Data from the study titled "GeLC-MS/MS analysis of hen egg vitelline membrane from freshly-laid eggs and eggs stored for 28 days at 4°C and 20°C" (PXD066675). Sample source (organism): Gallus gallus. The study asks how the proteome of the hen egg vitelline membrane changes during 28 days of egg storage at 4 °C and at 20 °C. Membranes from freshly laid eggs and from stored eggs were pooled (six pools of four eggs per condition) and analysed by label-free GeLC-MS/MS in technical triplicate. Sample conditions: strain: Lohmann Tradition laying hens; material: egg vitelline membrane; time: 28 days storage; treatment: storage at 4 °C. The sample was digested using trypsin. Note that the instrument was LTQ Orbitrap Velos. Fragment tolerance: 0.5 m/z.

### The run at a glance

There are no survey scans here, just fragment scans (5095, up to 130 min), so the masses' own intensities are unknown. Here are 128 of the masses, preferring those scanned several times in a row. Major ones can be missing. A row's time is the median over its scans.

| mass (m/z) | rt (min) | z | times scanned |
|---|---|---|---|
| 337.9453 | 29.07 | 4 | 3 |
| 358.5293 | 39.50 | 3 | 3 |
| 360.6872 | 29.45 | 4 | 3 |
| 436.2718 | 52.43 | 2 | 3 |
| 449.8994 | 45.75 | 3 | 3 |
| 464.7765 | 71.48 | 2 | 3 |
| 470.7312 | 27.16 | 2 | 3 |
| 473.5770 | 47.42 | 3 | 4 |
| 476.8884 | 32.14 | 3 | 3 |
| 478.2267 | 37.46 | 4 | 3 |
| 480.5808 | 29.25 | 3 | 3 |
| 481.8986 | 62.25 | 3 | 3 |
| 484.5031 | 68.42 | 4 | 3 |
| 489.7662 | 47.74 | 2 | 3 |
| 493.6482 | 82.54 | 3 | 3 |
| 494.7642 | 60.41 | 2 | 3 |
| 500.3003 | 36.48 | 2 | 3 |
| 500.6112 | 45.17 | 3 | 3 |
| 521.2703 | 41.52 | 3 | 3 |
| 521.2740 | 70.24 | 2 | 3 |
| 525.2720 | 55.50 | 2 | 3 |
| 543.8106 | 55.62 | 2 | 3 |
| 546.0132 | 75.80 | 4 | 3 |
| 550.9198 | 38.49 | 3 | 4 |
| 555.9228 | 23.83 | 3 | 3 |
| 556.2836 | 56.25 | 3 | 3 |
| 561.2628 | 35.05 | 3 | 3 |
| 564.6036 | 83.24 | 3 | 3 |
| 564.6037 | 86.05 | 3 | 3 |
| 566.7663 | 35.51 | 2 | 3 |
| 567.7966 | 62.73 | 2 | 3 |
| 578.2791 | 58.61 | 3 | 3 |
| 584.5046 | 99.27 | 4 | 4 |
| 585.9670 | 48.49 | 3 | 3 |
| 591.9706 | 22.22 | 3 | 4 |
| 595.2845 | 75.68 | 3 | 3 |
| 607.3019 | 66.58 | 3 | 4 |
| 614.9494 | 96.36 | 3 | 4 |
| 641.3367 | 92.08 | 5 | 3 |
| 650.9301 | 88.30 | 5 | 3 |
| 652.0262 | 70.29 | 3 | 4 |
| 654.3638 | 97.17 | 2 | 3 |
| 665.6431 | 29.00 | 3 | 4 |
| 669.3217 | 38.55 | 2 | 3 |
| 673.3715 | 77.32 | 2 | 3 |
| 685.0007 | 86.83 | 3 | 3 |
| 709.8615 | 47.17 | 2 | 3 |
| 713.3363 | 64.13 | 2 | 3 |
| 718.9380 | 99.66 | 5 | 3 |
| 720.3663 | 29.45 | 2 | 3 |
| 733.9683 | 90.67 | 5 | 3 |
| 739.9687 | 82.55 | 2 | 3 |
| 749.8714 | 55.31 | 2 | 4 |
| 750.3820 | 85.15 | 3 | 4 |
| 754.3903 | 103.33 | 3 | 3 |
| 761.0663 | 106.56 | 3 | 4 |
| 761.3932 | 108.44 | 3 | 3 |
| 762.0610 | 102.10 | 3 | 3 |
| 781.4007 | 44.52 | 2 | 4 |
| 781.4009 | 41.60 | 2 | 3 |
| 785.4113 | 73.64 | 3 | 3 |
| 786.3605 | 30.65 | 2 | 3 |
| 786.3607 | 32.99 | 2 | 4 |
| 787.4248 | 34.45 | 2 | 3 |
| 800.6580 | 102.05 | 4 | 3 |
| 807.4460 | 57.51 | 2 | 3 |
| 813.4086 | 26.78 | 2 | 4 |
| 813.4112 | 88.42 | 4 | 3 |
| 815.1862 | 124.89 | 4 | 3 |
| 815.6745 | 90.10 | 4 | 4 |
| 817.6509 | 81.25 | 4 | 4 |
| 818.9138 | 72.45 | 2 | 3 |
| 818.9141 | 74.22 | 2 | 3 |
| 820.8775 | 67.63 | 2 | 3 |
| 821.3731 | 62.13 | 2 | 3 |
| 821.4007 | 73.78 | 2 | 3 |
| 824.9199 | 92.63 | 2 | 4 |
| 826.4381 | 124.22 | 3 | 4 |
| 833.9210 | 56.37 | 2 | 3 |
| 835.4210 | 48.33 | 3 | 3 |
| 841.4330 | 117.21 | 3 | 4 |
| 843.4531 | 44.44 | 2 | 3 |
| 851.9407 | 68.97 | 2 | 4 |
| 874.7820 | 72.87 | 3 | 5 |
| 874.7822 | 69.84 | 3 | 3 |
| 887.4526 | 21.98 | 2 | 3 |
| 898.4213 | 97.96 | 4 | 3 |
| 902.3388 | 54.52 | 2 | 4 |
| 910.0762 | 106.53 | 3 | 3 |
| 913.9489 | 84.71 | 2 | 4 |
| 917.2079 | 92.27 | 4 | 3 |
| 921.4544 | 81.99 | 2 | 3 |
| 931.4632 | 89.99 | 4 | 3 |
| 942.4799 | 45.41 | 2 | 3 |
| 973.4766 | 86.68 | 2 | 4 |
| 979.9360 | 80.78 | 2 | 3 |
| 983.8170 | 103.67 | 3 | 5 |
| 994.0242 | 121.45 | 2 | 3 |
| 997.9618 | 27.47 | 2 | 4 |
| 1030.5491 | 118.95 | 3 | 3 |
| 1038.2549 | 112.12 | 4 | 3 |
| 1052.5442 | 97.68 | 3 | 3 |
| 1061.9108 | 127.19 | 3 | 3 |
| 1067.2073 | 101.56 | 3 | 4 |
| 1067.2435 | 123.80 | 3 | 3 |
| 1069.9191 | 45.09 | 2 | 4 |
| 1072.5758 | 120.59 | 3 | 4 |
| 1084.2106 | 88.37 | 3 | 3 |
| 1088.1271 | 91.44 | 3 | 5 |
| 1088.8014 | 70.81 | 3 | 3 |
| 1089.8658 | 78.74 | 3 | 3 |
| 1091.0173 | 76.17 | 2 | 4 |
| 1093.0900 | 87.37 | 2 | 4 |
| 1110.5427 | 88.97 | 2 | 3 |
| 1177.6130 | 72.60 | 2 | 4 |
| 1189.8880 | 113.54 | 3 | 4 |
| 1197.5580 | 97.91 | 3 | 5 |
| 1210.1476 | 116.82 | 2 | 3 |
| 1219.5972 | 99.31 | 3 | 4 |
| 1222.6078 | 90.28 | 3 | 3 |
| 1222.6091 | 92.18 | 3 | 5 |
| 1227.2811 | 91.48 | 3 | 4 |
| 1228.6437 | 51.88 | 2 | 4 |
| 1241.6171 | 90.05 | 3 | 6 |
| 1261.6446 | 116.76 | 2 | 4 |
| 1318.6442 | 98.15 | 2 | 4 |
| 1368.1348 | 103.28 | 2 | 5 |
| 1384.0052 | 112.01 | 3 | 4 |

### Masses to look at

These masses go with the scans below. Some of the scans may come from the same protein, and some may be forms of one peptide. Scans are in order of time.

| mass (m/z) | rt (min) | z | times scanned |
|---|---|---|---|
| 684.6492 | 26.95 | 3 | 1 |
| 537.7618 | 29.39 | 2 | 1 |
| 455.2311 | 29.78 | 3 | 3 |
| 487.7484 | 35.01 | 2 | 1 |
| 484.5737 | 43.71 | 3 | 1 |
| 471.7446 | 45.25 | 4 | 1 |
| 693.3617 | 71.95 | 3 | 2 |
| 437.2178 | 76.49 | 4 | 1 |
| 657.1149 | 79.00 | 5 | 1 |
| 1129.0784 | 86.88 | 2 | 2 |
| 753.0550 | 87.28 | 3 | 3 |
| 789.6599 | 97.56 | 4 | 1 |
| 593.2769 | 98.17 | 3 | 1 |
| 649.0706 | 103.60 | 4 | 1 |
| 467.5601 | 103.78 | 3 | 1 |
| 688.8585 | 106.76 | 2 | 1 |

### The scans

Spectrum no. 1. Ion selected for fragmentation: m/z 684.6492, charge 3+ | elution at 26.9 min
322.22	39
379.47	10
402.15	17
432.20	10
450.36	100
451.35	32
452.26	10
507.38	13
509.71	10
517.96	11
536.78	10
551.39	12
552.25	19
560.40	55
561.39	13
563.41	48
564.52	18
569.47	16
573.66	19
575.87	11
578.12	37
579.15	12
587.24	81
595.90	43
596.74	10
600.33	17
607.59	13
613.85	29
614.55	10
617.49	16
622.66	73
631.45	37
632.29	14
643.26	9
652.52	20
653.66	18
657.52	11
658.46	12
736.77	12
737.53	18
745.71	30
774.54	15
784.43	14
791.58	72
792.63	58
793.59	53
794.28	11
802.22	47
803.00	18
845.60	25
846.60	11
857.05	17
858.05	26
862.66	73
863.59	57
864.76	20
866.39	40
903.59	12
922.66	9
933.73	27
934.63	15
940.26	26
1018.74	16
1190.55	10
Interpretation: (+57.02)-SEKSQGGGDDTAANNIQFR
Reliability: 0.40
Not ruled out: SEK(+57.02)SQGGGDDTAANNIQFR (0.15); SE(+57.02)KSQGGGDDTAANNIQFR (0.10); something unlisted (0.35)
The fragments leave the site open.
Fragment matches for the leading candidate: 322.22 = y2 | 450.36 = y3 | 563.41 = y4 | 791.58 = y6 | 862.66 = y7 | 933.73 = y8 | 517.96 = y9++ | 402.15 = b3 | 617.49 = b5 | 903.59 = b9 | 560.40 = b11++ | 1190.55 = b12 | 595.90 = b12++ | 631.45 = b13++ | 745.71 = b15++ | 802.22 = b16++ | 774.54 = y6-NH3 | 845.60 = y7-NH3 | 600.33 = b5-NH3 | 857.05 = b17-H2O++ | 451.35 = y3 isotope | 564.52 = y4 isotope | 846.60 = y7-NH3 isotope | 934.63 = y8 isotope

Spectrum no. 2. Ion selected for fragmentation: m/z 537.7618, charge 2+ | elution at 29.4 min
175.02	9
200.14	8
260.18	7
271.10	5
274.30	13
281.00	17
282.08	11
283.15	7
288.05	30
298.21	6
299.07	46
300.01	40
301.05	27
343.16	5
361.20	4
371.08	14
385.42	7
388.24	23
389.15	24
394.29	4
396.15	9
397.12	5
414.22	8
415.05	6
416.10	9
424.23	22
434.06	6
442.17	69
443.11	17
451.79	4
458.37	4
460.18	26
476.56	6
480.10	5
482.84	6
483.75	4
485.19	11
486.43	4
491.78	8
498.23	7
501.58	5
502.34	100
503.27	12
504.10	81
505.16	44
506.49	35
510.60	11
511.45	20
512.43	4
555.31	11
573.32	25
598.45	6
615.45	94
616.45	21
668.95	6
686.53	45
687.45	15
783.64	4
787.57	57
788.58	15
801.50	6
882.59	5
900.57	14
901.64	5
Interpretation: (+57.02)-DDTALNNVR
Reliability: 0.50
Not ruled out: DD(+57.02)TALNNVR (0.10); D(+57.02)DTALNNVR (0.10); something unlisted (0.30)
The fragments leave the site open.
Fragment matches for the leading candidate: 175.02 = y1 | 274.30 = y2 | 388.24 = y3 | 502.34 = y4 | 615.45 = y5 | 686.53 = y6 | 787.57 = y7 | 394.29 = y7++ | 451.79 = y8++ | 288.05 = b2 | 389.15 = b3 | 460.18 = b4 | 573.32 = b5 | 801.50 = b7 | 900.57 = b8 | 598.45 = y5-NH3 | 442.17 = b4-H2O | 555.31 = b5-H2O | 882.59 = b8-H2O | 260.18 = a2 | 361.20 = a3 | 443.11 = b4-H2O isotope | 503.27 = y4 isotope | 616.45 = y5 isotope | 788.58 = y7 isotope | 901.64 = b8 isotope

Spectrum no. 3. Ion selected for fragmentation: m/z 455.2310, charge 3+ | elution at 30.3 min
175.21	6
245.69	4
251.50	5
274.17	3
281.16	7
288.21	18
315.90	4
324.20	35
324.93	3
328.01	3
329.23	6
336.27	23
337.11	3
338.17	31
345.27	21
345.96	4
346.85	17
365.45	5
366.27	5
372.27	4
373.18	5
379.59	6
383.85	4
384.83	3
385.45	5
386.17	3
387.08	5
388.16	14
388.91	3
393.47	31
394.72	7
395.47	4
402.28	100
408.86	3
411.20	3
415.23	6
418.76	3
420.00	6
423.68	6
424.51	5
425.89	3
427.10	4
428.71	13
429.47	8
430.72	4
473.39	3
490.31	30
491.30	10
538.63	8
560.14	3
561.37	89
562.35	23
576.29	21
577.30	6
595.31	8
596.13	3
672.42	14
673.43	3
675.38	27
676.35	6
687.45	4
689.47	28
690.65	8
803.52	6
Interpretation: C(+71.04)TGNDLKC(+57.02)IIR
Reliability: 0.40
Not ruled out: something unlisted (0.60)
Fragment matches: 175.21 = y1 | 288.21 = y2 | 561.37 = y4 | 689.47 = y5 | 345.27 = y5++ | 675.38 = b6 | 338.17 = b6++ | 803.52 = b7 | 538.63 = b9++ | 672.42 = y5-NH3 | 393.47 = b7-H2O++ or y6-NH3++ | 595.31 = b10++ or y10++ | 562.35 = y4 isotope | 673.43 = y5-NH3 isotope | 676.35 = b6 isotope | 690.65 = y5 isotope

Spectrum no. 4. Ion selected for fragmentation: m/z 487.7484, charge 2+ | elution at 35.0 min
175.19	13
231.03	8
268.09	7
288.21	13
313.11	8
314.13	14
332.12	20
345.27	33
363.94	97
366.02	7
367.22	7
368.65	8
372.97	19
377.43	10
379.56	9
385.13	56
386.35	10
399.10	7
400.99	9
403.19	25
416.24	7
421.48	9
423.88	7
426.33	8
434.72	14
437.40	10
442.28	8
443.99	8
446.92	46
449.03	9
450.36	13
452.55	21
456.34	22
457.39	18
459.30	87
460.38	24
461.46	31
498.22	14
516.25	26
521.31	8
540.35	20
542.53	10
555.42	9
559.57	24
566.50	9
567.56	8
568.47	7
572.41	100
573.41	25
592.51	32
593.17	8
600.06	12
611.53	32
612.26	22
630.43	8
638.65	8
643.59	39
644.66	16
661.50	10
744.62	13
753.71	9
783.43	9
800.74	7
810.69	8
Interpretation: DDTALNGIR
Reliability: 0.99
Not ruled out: none found
Fragment matches: 175.19 = y1 | 288.21 = y2 | 345.27 = y3 | 459.30 = y4 | 572.41 = y5 | 643.59 = y6 | 372.97 = y7++ | 231.03 = b2 | 332.12 = b3 | 403.19 = b4 | 516.25 = b5 | 630.43 = b6 | 442.28 = y4-NH3 | 314.13 = b3-H2O | 385.13 = b4-H2O | 498.22 = b5-H2O | 612.26 = b6-H2O | 783.43 = b8-NH3 | 460.38 = y4 isotope | 573.41 = y5 isotope | 644.66 = y6 isotope

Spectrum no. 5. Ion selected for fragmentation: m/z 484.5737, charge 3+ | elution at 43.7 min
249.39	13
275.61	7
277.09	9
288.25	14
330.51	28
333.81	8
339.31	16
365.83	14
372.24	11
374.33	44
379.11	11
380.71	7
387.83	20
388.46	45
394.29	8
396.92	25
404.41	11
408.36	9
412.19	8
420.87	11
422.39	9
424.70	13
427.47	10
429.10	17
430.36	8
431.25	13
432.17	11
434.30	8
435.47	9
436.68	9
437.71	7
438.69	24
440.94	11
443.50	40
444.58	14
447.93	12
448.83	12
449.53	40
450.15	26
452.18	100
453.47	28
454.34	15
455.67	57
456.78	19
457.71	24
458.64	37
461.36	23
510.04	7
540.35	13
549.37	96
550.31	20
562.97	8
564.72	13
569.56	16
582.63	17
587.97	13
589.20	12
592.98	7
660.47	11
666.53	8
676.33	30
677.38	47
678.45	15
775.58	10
Interpretation: none found

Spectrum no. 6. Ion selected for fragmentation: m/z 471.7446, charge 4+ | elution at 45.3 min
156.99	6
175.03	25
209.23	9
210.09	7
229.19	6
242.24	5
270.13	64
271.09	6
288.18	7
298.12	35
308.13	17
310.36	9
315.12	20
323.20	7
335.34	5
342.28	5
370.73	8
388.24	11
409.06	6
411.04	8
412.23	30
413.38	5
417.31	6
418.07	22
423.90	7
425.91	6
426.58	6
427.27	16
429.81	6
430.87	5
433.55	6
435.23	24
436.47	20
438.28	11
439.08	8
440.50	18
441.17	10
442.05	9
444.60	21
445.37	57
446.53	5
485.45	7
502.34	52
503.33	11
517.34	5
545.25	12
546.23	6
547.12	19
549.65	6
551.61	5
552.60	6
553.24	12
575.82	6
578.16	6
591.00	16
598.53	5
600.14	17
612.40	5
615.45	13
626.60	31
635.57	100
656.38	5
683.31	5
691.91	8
Interpretation: VESPQGLRDDTALNNVR
Reliability: 0.99
Not ruled out: none found
Fragment matches: 175.03 = y1 | 388.24 = y3 | 502.34 = y4 | 615.45 = y5 | 229.19 = b2 | 600.14 = b11++ | 635.57 = b12++ | 691.91 = b13++ | 298.12 = b3-H2O | 591.00 = b11-H2O++ | 626.60 = b12-H2O++ | 288.18 = a3 | 503.33 = y4 isotope

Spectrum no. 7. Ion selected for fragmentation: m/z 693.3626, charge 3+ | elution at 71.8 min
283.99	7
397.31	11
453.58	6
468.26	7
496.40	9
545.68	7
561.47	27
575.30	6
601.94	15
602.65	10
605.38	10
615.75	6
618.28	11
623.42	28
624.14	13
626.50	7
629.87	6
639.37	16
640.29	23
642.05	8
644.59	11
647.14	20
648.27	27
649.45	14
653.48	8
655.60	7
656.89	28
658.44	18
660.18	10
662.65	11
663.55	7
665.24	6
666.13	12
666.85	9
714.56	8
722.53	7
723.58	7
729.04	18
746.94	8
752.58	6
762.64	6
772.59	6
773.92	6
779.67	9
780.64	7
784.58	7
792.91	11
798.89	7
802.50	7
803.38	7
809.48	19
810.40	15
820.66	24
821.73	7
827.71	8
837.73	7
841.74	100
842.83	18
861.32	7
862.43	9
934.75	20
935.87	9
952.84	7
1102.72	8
Interpretation: LPWPQVPGVM(+15.99)HPLNPSHR
Reliability: 0.98
Not ruled out: none found
Fragment matches: 496.40 = y4 | 723.58 = y6 | 820.66 = y7 | 602.65 = y10++ | 729.04 = y13++ | 792.91 = y14++ | 841.74 = y15++ | 934.75 = y16++ | 623.42 = y16+++ | 397.31 = b3 | 629.87 = b11++ | 802.50 = y7-H2O | 605.38 = b5-NH3 | 561.47 = b10++ or y15+++ | 821.73 = y7 isotope

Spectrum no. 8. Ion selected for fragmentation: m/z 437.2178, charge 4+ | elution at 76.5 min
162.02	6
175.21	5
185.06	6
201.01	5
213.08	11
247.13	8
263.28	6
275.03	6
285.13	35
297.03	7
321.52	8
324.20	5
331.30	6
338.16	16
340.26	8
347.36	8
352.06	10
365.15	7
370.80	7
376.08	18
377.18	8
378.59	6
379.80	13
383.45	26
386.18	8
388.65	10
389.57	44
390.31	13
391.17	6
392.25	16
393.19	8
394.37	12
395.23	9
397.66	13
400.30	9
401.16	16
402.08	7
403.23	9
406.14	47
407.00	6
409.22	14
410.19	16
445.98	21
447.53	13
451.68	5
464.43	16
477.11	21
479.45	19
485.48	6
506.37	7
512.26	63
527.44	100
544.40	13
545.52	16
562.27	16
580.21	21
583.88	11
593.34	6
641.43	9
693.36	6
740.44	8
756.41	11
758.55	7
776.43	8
Interpretation: EYTSVITVPN(+0.98)GGHWGK
Reliability: 0.55
Not ruled out: something unlisted (0.45)
Fragment matches: 390.31 = y3 | 641.43 = y6 | 756.41 = y7 | 477.11 = y9++ | 583.88 = y11++ | 394.37 = b3 | 580.21 = b5 | 693.36 = b6 | 447.53 = b8++ | 562.27 = b5-H2O | 776.43 = b7-H2O | 527.44 = y4 or y10++

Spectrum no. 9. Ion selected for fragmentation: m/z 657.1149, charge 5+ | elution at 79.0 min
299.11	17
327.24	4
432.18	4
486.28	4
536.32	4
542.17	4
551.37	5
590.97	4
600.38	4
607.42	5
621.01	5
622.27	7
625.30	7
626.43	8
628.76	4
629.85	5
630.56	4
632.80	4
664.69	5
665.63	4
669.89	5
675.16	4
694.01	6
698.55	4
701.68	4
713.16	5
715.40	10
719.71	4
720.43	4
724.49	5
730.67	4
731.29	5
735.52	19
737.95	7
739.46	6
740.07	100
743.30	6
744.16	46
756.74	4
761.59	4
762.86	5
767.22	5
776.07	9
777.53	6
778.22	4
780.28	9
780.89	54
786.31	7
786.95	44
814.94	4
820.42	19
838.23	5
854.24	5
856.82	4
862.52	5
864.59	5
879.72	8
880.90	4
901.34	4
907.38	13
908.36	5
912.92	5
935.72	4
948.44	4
Interpretation: YYVHC(+57.02)TTEGYIHGENAGSC(+57.02)FATVLYLKK
Reliability: 0.99
Not ruled out: none found
Fragment matches: 551.37 = y4 | 864.59 = y7 | 935.72 = y8 | 820.42 = y22+++ | 327.24 = b2 | 626.43 = y17-H2O+++ | 299.11 = a2 | 907.38 = b7-H2O or y24+++

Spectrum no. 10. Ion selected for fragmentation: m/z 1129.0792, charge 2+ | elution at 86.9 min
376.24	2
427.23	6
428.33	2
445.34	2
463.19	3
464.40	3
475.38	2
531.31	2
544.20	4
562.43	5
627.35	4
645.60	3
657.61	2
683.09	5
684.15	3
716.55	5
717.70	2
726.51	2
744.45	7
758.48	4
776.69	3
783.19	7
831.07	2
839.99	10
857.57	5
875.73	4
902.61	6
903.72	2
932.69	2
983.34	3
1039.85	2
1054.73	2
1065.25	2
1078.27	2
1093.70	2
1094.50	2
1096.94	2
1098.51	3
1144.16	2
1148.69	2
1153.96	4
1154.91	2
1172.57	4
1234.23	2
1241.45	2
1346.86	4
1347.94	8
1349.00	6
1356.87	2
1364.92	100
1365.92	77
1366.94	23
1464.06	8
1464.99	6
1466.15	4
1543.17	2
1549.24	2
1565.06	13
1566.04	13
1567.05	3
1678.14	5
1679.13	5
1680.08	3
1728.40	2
Interpretation: EYTSVITVPNGGHWGKWGIR
Reliability: 0.99
Not ruled out: none found
Fragment matches: 531.31 = y4 | 716.55 = y6 | 902.61 = y7 | 1039.85 = y8 | 1096.94 = y9 | 1153.96 = y10 | 1364.92 = y12 | 683.09 = y12++ | 1464.06 = y13 | 1565.06 = y14 | 783.19 = y14++ | 1678.14 = y15 | 983.34 = y18++ | 1346.86 = y12-H2O | 1347.94 = y12-NH3 | 562.43 = b5-H2O | 776.69 = b7-H2O | 875.73 = b8-H2O | 717.70 = y6 isotope | 903.72 = y7 isotope | 1154.91 = y10 isotope | 1349.00 = y12-NH3 isotope | 1365.92 = y12 isotope | 1464.99 = y13 isotope | 1566.04 = y14 isotope | 1679.13 = y15 isotope

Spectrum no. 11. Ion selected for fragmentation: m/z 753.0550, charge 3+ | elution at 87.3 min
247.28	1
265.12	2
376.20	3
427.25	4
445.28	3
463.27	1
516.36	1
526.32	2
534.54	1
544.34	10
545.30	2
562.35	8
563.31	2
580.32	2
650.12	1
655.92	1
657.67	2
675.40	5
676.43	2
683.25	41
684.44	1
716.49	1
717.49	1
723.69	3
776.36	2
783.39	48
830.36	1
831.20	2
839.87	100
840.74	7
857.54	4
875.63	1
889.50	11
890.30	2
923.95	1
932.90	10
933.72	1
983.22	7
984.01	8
Same neutral mass as scan 10, in a different charge state and at about the same time. The peaks in common include scan 10's y12++, y14++ and y18++.
Interpretation: EYTSVITVPNGGHWGKWGIR
Reliability: 0.90
Not ruled out: none found
Fragment matches: 683.25 = y12++ | 783.39 = y14++ | 839.87 = y15++ | 932.90 = y17++ | 983.22 = y18++ | 580.32 = b5 | 376.20 = b3-H2O | 562.35 = b5-H2O | 675.40 = b6-H2O | 563.31 = b5-H2O isotope | 676.43 = b6-H2O isotope

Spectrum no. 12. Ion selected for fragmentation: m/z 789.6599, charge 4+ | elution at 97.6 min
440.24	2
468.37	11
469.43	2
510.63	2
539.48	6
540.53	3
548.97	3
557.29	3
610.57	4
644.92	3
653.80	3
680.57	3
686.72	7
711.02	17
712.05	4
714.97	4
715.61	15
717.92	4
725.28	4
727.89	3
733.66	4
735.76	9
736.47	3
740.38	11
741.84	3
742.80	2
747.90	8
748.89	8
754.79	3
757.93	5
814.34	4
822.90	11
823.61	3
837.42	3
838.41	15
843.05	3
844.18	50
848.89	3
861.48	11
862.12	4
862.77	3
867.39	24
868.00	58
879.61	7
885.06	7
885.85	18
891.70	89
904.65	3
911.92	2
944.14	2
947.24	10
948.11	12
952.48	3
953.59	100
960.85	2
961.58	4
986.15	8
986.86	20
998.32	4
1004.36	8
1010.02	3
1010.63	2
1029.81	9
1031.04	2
Interpretation: EAVWAAWTALHYINSHEASPSRPLALHK
Reliability: 0.90
Not ruled out: none found
Fragment matches: 468.37 = y4 | 822.90 = y15++ | 867.39 = y23+++ | 557.29 = b5 | 469.43 = y4 isotope

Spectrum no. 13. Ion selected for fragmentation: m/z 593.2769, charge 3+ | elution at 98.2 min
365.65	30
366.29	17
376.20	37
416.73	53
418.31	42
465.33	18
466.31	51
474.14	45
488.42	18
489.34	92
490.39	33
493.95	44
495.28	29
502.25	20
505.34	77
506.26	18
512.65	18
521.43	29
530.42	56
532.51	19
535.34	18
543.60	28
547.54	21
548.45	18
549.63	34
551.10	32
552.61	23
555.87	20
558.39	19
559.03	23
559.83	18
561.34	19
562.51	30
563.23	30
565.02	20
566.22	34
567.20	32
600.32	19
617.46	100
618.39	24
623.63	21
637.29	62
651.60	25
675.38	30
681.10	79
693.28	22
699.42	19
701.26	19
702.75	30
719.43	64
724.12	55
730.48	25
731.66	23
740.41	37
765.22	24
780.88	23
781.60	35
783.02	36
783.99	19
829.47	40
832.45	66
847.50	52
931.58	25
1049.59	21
Interpretation: (+57.02)-C(+57.02)SDEAVLVGDGLSWGR
Reliability: 0.50
Not ruled out: C(+57.02)SD(+57.02)EAVLVGDGLSWGR (0.20); C(+57.02)SDE(+57.02)AVLVGDGLSWGR (0.15); something unlisted (0.15)
The fragments leave the site open.
Fragment matches for the leading candidate: 418.31 = y3 | 505.34 = y4 | 618.39 = y5 | 675.38 = y6 | 847.50 = y8 | 474.14 = y9++ | 530.42 = y10++ | 780.88 = y15++ | 719.43 = b6 | 832.45 = b7 | 931.58 = b8 | 466.31 = b8++ | 552.61 = b10++ | 637.29 = b12++ | 681.10 = b13++ | 506.26 = y4 isotope

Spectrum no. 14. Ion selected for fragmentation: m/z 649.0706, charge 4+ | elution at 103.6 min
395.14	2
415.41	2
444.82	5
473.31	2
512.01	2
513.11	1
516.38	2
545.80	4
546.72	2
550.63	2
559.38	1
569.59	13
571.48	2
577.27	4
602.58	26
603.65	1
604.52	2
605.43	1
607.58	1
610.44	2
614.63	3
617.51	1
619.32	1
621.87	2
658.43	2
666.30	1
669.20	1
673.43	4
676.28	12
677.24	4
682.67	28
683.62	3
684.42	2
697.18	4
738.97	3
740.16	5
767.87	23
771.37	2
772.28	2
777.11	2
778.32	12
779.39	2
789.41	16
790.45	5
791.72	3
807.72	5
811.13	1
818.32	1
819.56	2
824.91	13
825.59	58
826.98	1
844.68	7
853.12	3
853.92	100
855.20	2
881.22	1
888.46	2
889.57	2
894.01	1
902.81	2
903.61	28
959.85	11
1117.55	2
Interpretation: C(+71.04)SDEAVLVGDGLSWGRFGPWSKR
Reliability: 0.70
Not ruled out: something unlisted (0.30)
Fragment matches: 545.80 = y9++ | 682.67 = y11++ | 738.97 = y12++ | 767.87 = y13++ | 824.91 = y14++ | 853.92 = y15++ | 569.59 = y15+++ | 602.58 = y16+++ | 959.85 = y17++ | 778.32 = y21+++ | 577.27 = b5 | 676.28 = b6 | 789.41 = b7 | 1117.55 = b11 | 771.37 = b7-H2O | 677.24 = b6 isotope | 790.45 = b7 isotope

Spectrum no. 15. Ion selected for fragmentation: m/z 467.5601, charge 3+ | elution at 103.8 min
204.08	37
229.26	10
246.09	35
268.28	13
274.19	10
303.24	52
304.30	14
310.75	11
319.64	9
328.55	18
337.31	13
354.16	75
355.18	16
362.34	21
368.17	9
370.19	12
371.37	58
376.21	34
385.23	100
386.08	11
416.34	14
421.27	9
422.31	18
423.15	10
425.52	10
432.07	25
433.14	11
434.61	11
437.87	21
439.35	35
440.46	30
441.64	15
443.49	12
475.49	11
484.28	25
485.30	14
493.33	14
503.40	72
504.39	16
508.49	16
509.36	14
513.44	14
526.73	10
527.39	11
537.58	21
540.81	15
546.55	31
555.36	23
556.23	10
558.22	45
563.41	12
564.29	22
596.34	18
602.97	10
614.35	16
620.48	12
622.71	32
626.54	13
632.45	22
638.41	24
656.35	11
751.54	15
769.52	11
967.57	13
Interpretation: C(+57.02)LDGSVIESLVGK plus an aluminium ion in place of three protons (+23.958 Da), site not determined
Reliability: 0.90
Not ruled out: none found
Fragment matches: 204.08 = y2 | 303.24 = y3 | 416.34 = y4 | 503.40 = y5 | 632.45 = y6 | 564.29 = y11++ | 274.19 = b2 | 656.35 = b6 | 769.52 = b7 | 493.33 = b9++ | 376.21 = b7-H2O++ | 246.09 = a2 | 385.23 = b7++ or a3 | 504.39 = y5 isotope

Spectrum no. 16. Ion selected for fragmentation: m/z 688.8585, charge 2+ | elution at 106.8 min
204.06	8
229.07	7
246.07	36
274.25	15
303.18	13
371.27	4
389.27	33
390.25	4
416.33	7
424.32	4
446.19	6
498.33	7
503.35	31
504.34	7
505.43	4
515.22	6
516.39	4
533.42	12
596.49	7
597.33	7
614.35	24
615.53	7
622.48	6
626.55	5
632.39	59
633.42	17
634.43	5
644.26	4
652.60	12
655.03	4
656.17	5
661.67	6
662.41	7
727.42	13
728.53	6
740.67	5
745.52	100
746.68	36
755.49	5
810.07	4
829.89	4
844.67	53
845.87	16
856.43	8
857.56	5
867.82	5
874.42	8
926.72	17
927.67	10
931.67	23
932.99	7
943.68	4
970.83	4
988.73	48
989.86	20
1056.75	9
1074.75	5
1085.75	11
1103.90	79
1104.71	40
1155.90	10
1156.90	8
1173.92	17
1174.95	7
Against scan 15, this peptide measures about 23.96 Da lighter. Recurring here: that scan's b2, y3, y4 and y5.
Interpretation: C(+57.02)LDGSVIESLVGK
Reliability: 0.99
Not ruled out: none found
Fragment matches: 303.18 = y3 | 416.33 = y4 | 503.35 = y5 | 745.52 = y7 | 844.67 = y8 | 931.67 = y9 | 988.73 = y10 | 1103.90 = y11 | 274.25 = b2 | 389.27 = b3 | 446.19 = b4 | 533.42 = b5 | 874.42 = b8 | 1074.75 = b10 | 1085.75 = y11-H2O | 371.27 = b3-H2O | 515.22 = b5-H2O | 614.35 = b6-H2O | 727.42 = b7-H2O | 856.43 = b8-H2O | 943.68 = b9-H2O | 1056.75 = b10-H2O | 632.39 = y6 or b6 | 390.25 = b3 isotope | 504.34 = y5 isotope | 746.68 = y7 isotope | 857.56 = b8-H2O isotope | 989.86 = y10 isotope | 1104.71 = y11 isotope

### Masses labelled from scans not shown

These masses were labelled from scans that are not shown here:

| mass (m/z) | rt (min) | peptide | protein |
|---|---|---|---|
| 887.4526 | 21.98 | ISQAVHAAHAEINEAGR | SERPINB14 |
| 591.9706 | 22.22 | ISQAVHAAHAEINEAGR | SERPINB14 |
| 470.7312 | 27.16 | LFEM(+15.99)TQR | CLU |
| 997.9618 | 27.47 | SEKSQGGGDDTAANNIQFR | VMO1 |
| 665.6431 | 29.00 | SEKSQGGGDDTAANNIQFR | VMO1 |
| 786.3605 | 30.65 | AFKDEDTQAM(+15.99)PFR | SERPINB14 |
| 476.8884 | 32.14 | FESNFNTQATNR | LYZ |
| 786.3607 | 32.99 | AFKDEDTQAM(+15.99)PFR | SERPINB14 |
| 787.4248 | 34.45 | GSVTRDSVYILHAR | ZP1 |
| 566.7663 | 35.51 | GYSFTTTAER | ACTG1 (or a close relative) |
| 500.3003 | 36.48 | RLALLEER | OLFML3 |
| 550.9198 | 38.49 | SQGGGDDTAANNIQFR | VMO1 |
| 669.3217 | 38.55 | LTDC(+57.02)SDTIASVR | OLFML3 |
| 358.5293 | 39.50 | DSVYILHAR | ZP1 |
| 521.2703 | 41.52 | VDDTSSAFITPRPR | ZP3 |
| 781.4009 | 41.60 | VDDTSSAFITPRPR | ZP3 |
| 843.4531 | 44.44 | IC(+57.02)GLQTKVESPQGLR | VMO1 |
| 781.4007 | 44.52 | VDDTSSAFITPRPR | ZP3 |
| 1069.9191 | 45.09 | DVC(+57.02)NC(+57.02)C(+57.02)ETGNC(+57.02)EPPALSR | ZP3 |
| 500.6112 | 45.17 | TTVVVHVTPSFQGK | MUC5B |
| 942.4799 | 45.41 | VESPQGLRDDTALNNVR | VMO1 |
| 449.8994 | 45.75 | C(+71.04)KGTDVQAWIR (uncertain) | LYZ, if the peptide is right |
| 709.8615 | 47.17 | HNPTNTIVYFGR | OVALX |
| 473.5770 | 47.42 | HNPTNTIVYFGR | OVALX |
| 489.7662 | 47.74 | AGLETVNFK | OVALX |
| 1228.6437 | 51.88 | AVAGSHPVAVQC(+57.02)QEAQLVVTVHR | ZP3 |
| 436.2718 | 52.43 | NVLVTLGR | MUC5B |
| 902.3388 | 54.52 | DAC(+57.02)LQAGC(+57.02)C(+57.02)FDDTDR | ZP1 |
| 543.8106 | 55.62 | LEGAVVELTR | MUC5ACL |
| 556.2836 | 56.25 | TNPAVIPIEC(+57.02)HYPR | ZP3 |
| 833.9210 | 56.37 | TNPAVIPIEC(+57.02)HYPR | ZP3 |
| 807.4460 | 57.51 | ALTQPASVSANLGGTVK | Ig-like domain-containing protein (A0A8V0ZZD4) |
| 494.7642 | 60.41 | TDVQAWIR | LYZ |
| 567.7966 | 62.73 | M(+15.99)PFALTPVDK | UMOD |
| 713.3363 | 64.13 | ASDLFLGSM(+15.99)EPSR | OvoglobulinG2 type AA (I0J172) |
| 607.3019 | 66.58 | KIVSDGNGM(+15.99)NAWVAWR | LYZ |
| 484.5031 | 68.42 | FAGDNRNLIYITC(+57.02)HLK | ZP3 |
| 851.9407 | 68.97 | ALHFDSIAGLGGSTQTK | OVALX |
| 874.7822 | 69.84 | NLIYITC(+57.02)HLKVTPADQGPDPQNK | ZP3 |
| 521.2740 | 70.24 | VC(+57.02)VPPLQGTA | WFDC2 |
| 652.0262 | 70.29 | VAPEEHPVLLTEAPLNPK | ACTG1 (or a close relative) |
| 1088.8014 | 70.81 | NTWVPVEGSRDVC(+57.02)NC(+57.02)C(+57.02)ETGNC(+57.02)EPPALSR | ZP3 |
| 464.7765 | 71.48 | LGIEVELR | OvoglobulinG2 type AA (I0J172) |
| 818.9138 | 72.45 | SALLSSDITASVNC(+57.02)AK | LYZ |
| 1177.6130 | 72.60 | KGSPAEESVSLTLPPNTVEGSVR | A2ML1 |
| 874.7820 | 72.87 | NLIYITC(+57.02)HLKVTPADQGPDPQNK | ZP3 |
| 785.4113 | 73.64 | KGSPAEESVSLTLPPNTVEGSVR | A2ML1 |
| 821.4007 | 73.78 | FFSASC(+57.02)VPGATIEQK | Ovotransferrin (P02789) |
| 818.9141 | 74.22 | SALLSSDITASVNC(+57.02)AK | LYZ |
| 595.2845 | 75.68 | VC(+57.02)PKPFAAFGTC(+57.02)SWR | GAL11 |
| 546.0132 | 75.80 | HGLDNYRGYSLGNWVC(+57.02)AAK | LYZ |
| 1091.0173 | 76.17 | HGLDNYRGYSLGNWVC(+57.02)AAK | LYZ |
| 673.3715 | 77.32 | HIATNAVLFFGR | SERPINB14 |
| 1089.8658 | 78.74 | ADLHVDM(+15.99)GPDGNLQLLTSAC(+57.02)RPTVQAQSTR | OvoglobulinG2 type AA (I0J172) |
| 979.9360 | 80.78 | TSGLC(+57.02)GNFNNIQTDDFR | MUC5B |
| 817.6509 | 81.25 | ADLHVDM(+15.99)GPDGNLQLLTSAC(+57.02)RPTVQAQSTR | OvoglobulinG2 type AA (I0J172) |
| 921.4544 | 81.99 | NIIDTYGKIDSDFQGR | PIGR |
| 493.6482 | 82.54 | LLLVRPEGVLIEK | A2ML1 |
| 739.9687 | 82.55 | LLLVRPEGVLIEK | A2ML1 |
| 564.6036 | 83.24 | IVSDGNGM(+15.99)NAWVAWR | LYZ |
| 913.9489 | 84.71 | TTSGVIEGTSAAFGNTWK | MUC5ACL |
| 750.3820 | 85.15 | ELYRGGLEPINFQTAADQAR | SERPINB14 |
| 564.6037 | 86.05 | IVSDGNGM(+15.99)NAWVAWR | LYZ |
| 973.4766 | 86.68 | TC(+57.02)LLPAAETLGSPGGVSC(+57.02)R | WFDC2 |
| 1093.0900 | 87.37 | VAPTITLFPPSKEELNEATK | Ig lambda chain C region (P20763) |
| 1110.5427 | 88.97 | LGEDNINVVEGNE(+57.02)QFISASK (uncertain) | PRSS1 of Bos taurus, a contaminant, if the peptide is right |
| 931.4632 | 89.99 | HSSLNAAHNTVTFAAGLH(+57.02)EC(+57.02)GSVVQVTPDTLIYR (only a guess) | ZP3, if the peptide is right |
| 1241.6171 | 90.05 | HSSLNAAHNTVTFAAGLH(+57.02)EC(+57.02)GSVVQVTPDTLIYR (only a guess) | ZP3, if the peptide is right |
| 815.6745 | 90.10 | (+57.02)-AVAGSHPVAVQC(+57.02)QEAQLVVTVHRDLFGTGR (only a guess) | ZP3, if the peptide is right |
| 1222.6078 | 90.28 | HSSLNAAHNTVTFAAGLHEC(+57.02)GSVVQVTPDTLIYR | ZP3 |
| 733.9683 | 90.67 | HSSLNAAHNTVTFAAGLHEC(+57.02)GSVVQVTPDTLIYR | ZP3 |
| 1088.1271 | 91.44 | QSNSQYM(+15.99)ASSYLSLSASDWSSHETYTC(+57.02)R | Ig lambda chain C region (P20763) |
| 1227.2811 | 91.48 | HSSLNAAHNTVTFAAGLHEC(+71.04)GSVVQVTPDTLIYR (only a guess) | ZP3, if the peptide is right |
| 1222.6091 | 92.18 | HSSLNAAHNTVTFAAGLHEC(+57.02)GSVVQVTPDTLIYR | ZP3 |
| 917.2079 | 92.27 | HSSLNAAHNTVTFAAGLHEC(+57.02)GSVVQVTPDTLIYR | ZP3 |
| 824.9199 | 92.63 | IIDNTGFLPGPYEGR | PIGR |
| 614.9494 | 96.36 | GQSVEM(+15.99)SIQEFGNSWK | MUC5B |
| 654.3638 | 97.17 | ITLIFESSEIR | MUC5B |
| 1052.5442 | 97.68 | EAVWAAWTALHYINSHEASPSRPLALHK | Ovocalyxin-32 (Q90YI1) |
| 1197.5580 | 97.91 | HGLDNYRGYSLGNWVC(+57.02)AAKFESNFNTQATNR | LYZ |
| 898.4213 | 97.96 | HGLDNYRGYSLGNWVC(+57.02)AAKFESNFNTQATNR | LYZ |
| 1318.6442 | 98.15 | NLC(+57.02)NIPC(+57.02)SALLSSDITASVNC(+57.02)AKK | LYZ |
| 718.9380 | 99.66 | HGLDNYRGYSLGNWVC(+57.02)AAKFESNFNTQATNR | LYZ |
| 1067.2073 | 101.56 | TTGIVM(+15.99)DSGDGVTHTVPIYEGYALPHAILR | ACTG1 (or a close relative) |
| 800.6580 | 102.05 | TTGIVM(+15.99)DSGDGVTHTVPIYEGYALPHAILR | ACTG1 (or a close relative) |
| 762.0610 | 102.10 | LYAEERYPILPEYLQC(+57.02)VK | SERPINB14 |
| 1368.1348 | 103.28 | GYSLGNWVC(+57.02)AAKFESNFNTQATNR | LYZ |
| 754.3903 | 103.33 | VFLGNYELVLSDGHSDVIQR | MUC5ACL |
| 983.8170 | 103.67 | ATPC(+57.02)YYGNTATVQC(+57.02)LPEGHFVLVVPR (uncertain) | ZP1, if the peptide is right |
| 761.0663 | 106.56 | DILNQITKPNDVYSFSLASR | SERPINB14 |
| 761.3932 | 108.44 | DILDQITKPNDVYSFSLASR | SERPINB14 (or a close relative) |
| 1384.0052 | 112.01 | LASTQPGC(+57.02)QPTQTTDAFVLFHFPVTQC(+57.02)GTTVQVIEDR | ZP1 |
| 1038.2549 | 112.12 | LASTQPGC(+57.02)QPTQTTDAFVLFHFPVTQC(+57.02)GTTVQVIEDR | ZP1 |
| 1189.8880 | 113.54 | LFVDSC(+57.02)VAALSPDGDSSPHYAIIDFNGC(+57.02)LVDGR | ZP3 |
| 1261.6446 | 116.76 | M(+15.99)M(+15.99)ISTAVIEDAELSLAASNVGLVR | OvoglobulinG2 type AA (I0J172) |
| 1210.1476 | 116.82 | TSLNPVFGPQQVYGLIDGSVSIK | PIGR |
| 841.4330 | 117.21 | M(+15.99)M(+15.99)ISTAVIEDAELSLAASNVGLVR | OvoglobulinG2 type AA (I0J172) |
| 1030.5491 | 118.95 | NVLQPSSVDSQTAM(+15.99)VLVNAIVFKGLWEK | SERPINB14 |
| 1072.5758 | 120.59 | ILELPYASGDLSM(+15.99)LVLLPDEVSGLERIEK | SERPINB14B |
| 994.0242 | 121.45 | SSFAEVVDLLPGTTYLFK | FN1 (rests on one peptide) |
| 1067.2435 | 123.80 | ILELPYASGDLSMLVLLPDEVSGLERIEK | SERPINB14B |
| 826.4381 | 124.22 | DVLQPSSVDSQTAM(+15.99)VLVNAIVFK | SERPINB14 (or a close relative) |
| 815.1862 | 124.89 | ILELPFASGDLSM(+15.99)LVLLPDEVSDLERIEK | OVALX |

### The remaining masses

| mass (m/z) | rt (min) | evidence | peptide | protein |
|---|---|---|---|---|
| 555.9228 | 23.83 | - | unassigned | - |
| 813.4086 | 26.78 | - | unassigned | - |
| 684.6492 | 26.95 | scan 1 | (+57.02)-SEKSQGGGDDTAANNIQFR (only a guess) | VMO1, if the peptide is right |
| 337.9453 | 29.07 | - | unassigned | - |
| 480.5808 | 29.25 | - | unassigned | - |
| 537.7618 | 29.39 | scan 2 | (+57.02)-DDTALNNVR (uncertain) | VMO1, if the peptide is right |
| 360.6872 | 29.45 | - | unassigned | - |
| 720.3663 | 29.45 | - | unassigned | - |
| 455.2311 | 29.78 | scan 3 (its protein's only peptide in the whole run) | C(+71.04)TGNDLKC(+57.02)IIR (only a guess) | LIG3, if the peptide is right (rests on one peptide) |
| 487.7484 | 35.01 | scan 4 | DDTALNGIR | VMO1 |
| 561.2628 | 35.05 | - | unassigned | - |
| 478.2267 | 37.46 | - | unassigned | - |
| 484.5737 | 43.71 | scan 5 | unassigned | - |
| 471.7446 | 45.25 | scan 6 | VESPQGLRDDTALNNVR | VMO1 |
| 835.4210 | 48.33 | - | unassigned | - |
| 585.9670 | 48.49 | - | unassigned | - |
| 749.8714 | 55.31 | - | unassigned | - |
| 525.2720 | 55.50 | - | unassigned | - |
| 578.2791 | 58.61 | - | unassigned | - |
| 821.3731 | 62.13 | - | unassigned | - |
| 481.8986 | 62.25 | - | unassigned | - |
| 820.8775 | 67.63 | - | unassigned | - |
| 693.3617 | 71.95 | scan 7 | LPWPQVPGVM(+15.99)HPLNPSHR | a variant or close relative of Ovocalyxin-32 (Q90YI1) |
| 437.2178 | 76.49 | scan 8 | EYTSVITVPN(+0.98)GGHWGK (uncertain) | VMO1, if the peptide is right |
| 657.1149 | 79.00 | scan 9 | YYVHC(+57.02)TTEGYIHGENAGSC(+57.02)FATVLYLKK | Ovocalyxin-32 (Q90YI1) |
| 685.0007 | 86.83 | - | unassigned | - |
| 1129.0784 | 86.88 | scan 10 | EYTSVITVPNGGHWGKWGIR | VMO1 |
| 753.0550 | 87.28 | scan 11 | EYTSVITVPNGGHWGKWGIR | VMO1 |
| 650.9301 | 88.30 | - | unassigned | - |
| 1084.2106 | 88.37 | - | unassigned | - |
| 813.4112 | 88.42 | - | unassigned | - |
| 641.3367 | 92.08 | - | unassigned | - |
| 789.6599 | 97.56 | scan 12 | EAVWAAWTALHYINSHEASPSRPLALHK | Ovocalyxin-32 (Q90YI1) |
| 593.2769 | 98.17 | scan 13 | (+57.02)-C(+57.02)SDEAVLVGDGLSWGR (site uncertain) | VMO1 |
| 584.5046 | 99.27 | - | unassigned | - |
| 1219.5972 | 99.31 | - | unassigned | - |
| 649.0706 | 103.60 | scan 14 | C(+71.04)SDEAVLVGDGLSWGRFGPWSKR (uncertain) | VMO1, if the peptide is right |
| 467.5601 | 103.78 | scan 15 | C(+57.02)LDGSVIESLVGK, carrying an aluminium ion in place of three protons (+23.958 Da) at an undetermined site | VMO1 |
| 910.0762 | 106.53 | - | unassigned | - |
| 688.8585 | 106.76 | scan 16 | C(+57.02)LDGSVIESLVGK | VMO1 |
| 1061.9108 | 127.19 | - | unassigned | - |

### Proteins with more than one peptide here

- Scans 4, 6, 10, 11, 13, 15 and 16: 5 peptides of Vitelline membrane outer layer protein 1 (VMO1, P41366). These scans cover residues 24-43, 66-74, 77-89, 130-145 and 162-178 of its 183 residues. Scans 1, 2, 8 and 14 may belong here too.
- Scans 7, 9 and 12: 3 peptides of Ovocalyxin-32 (Q90YI1) or of its close relatives.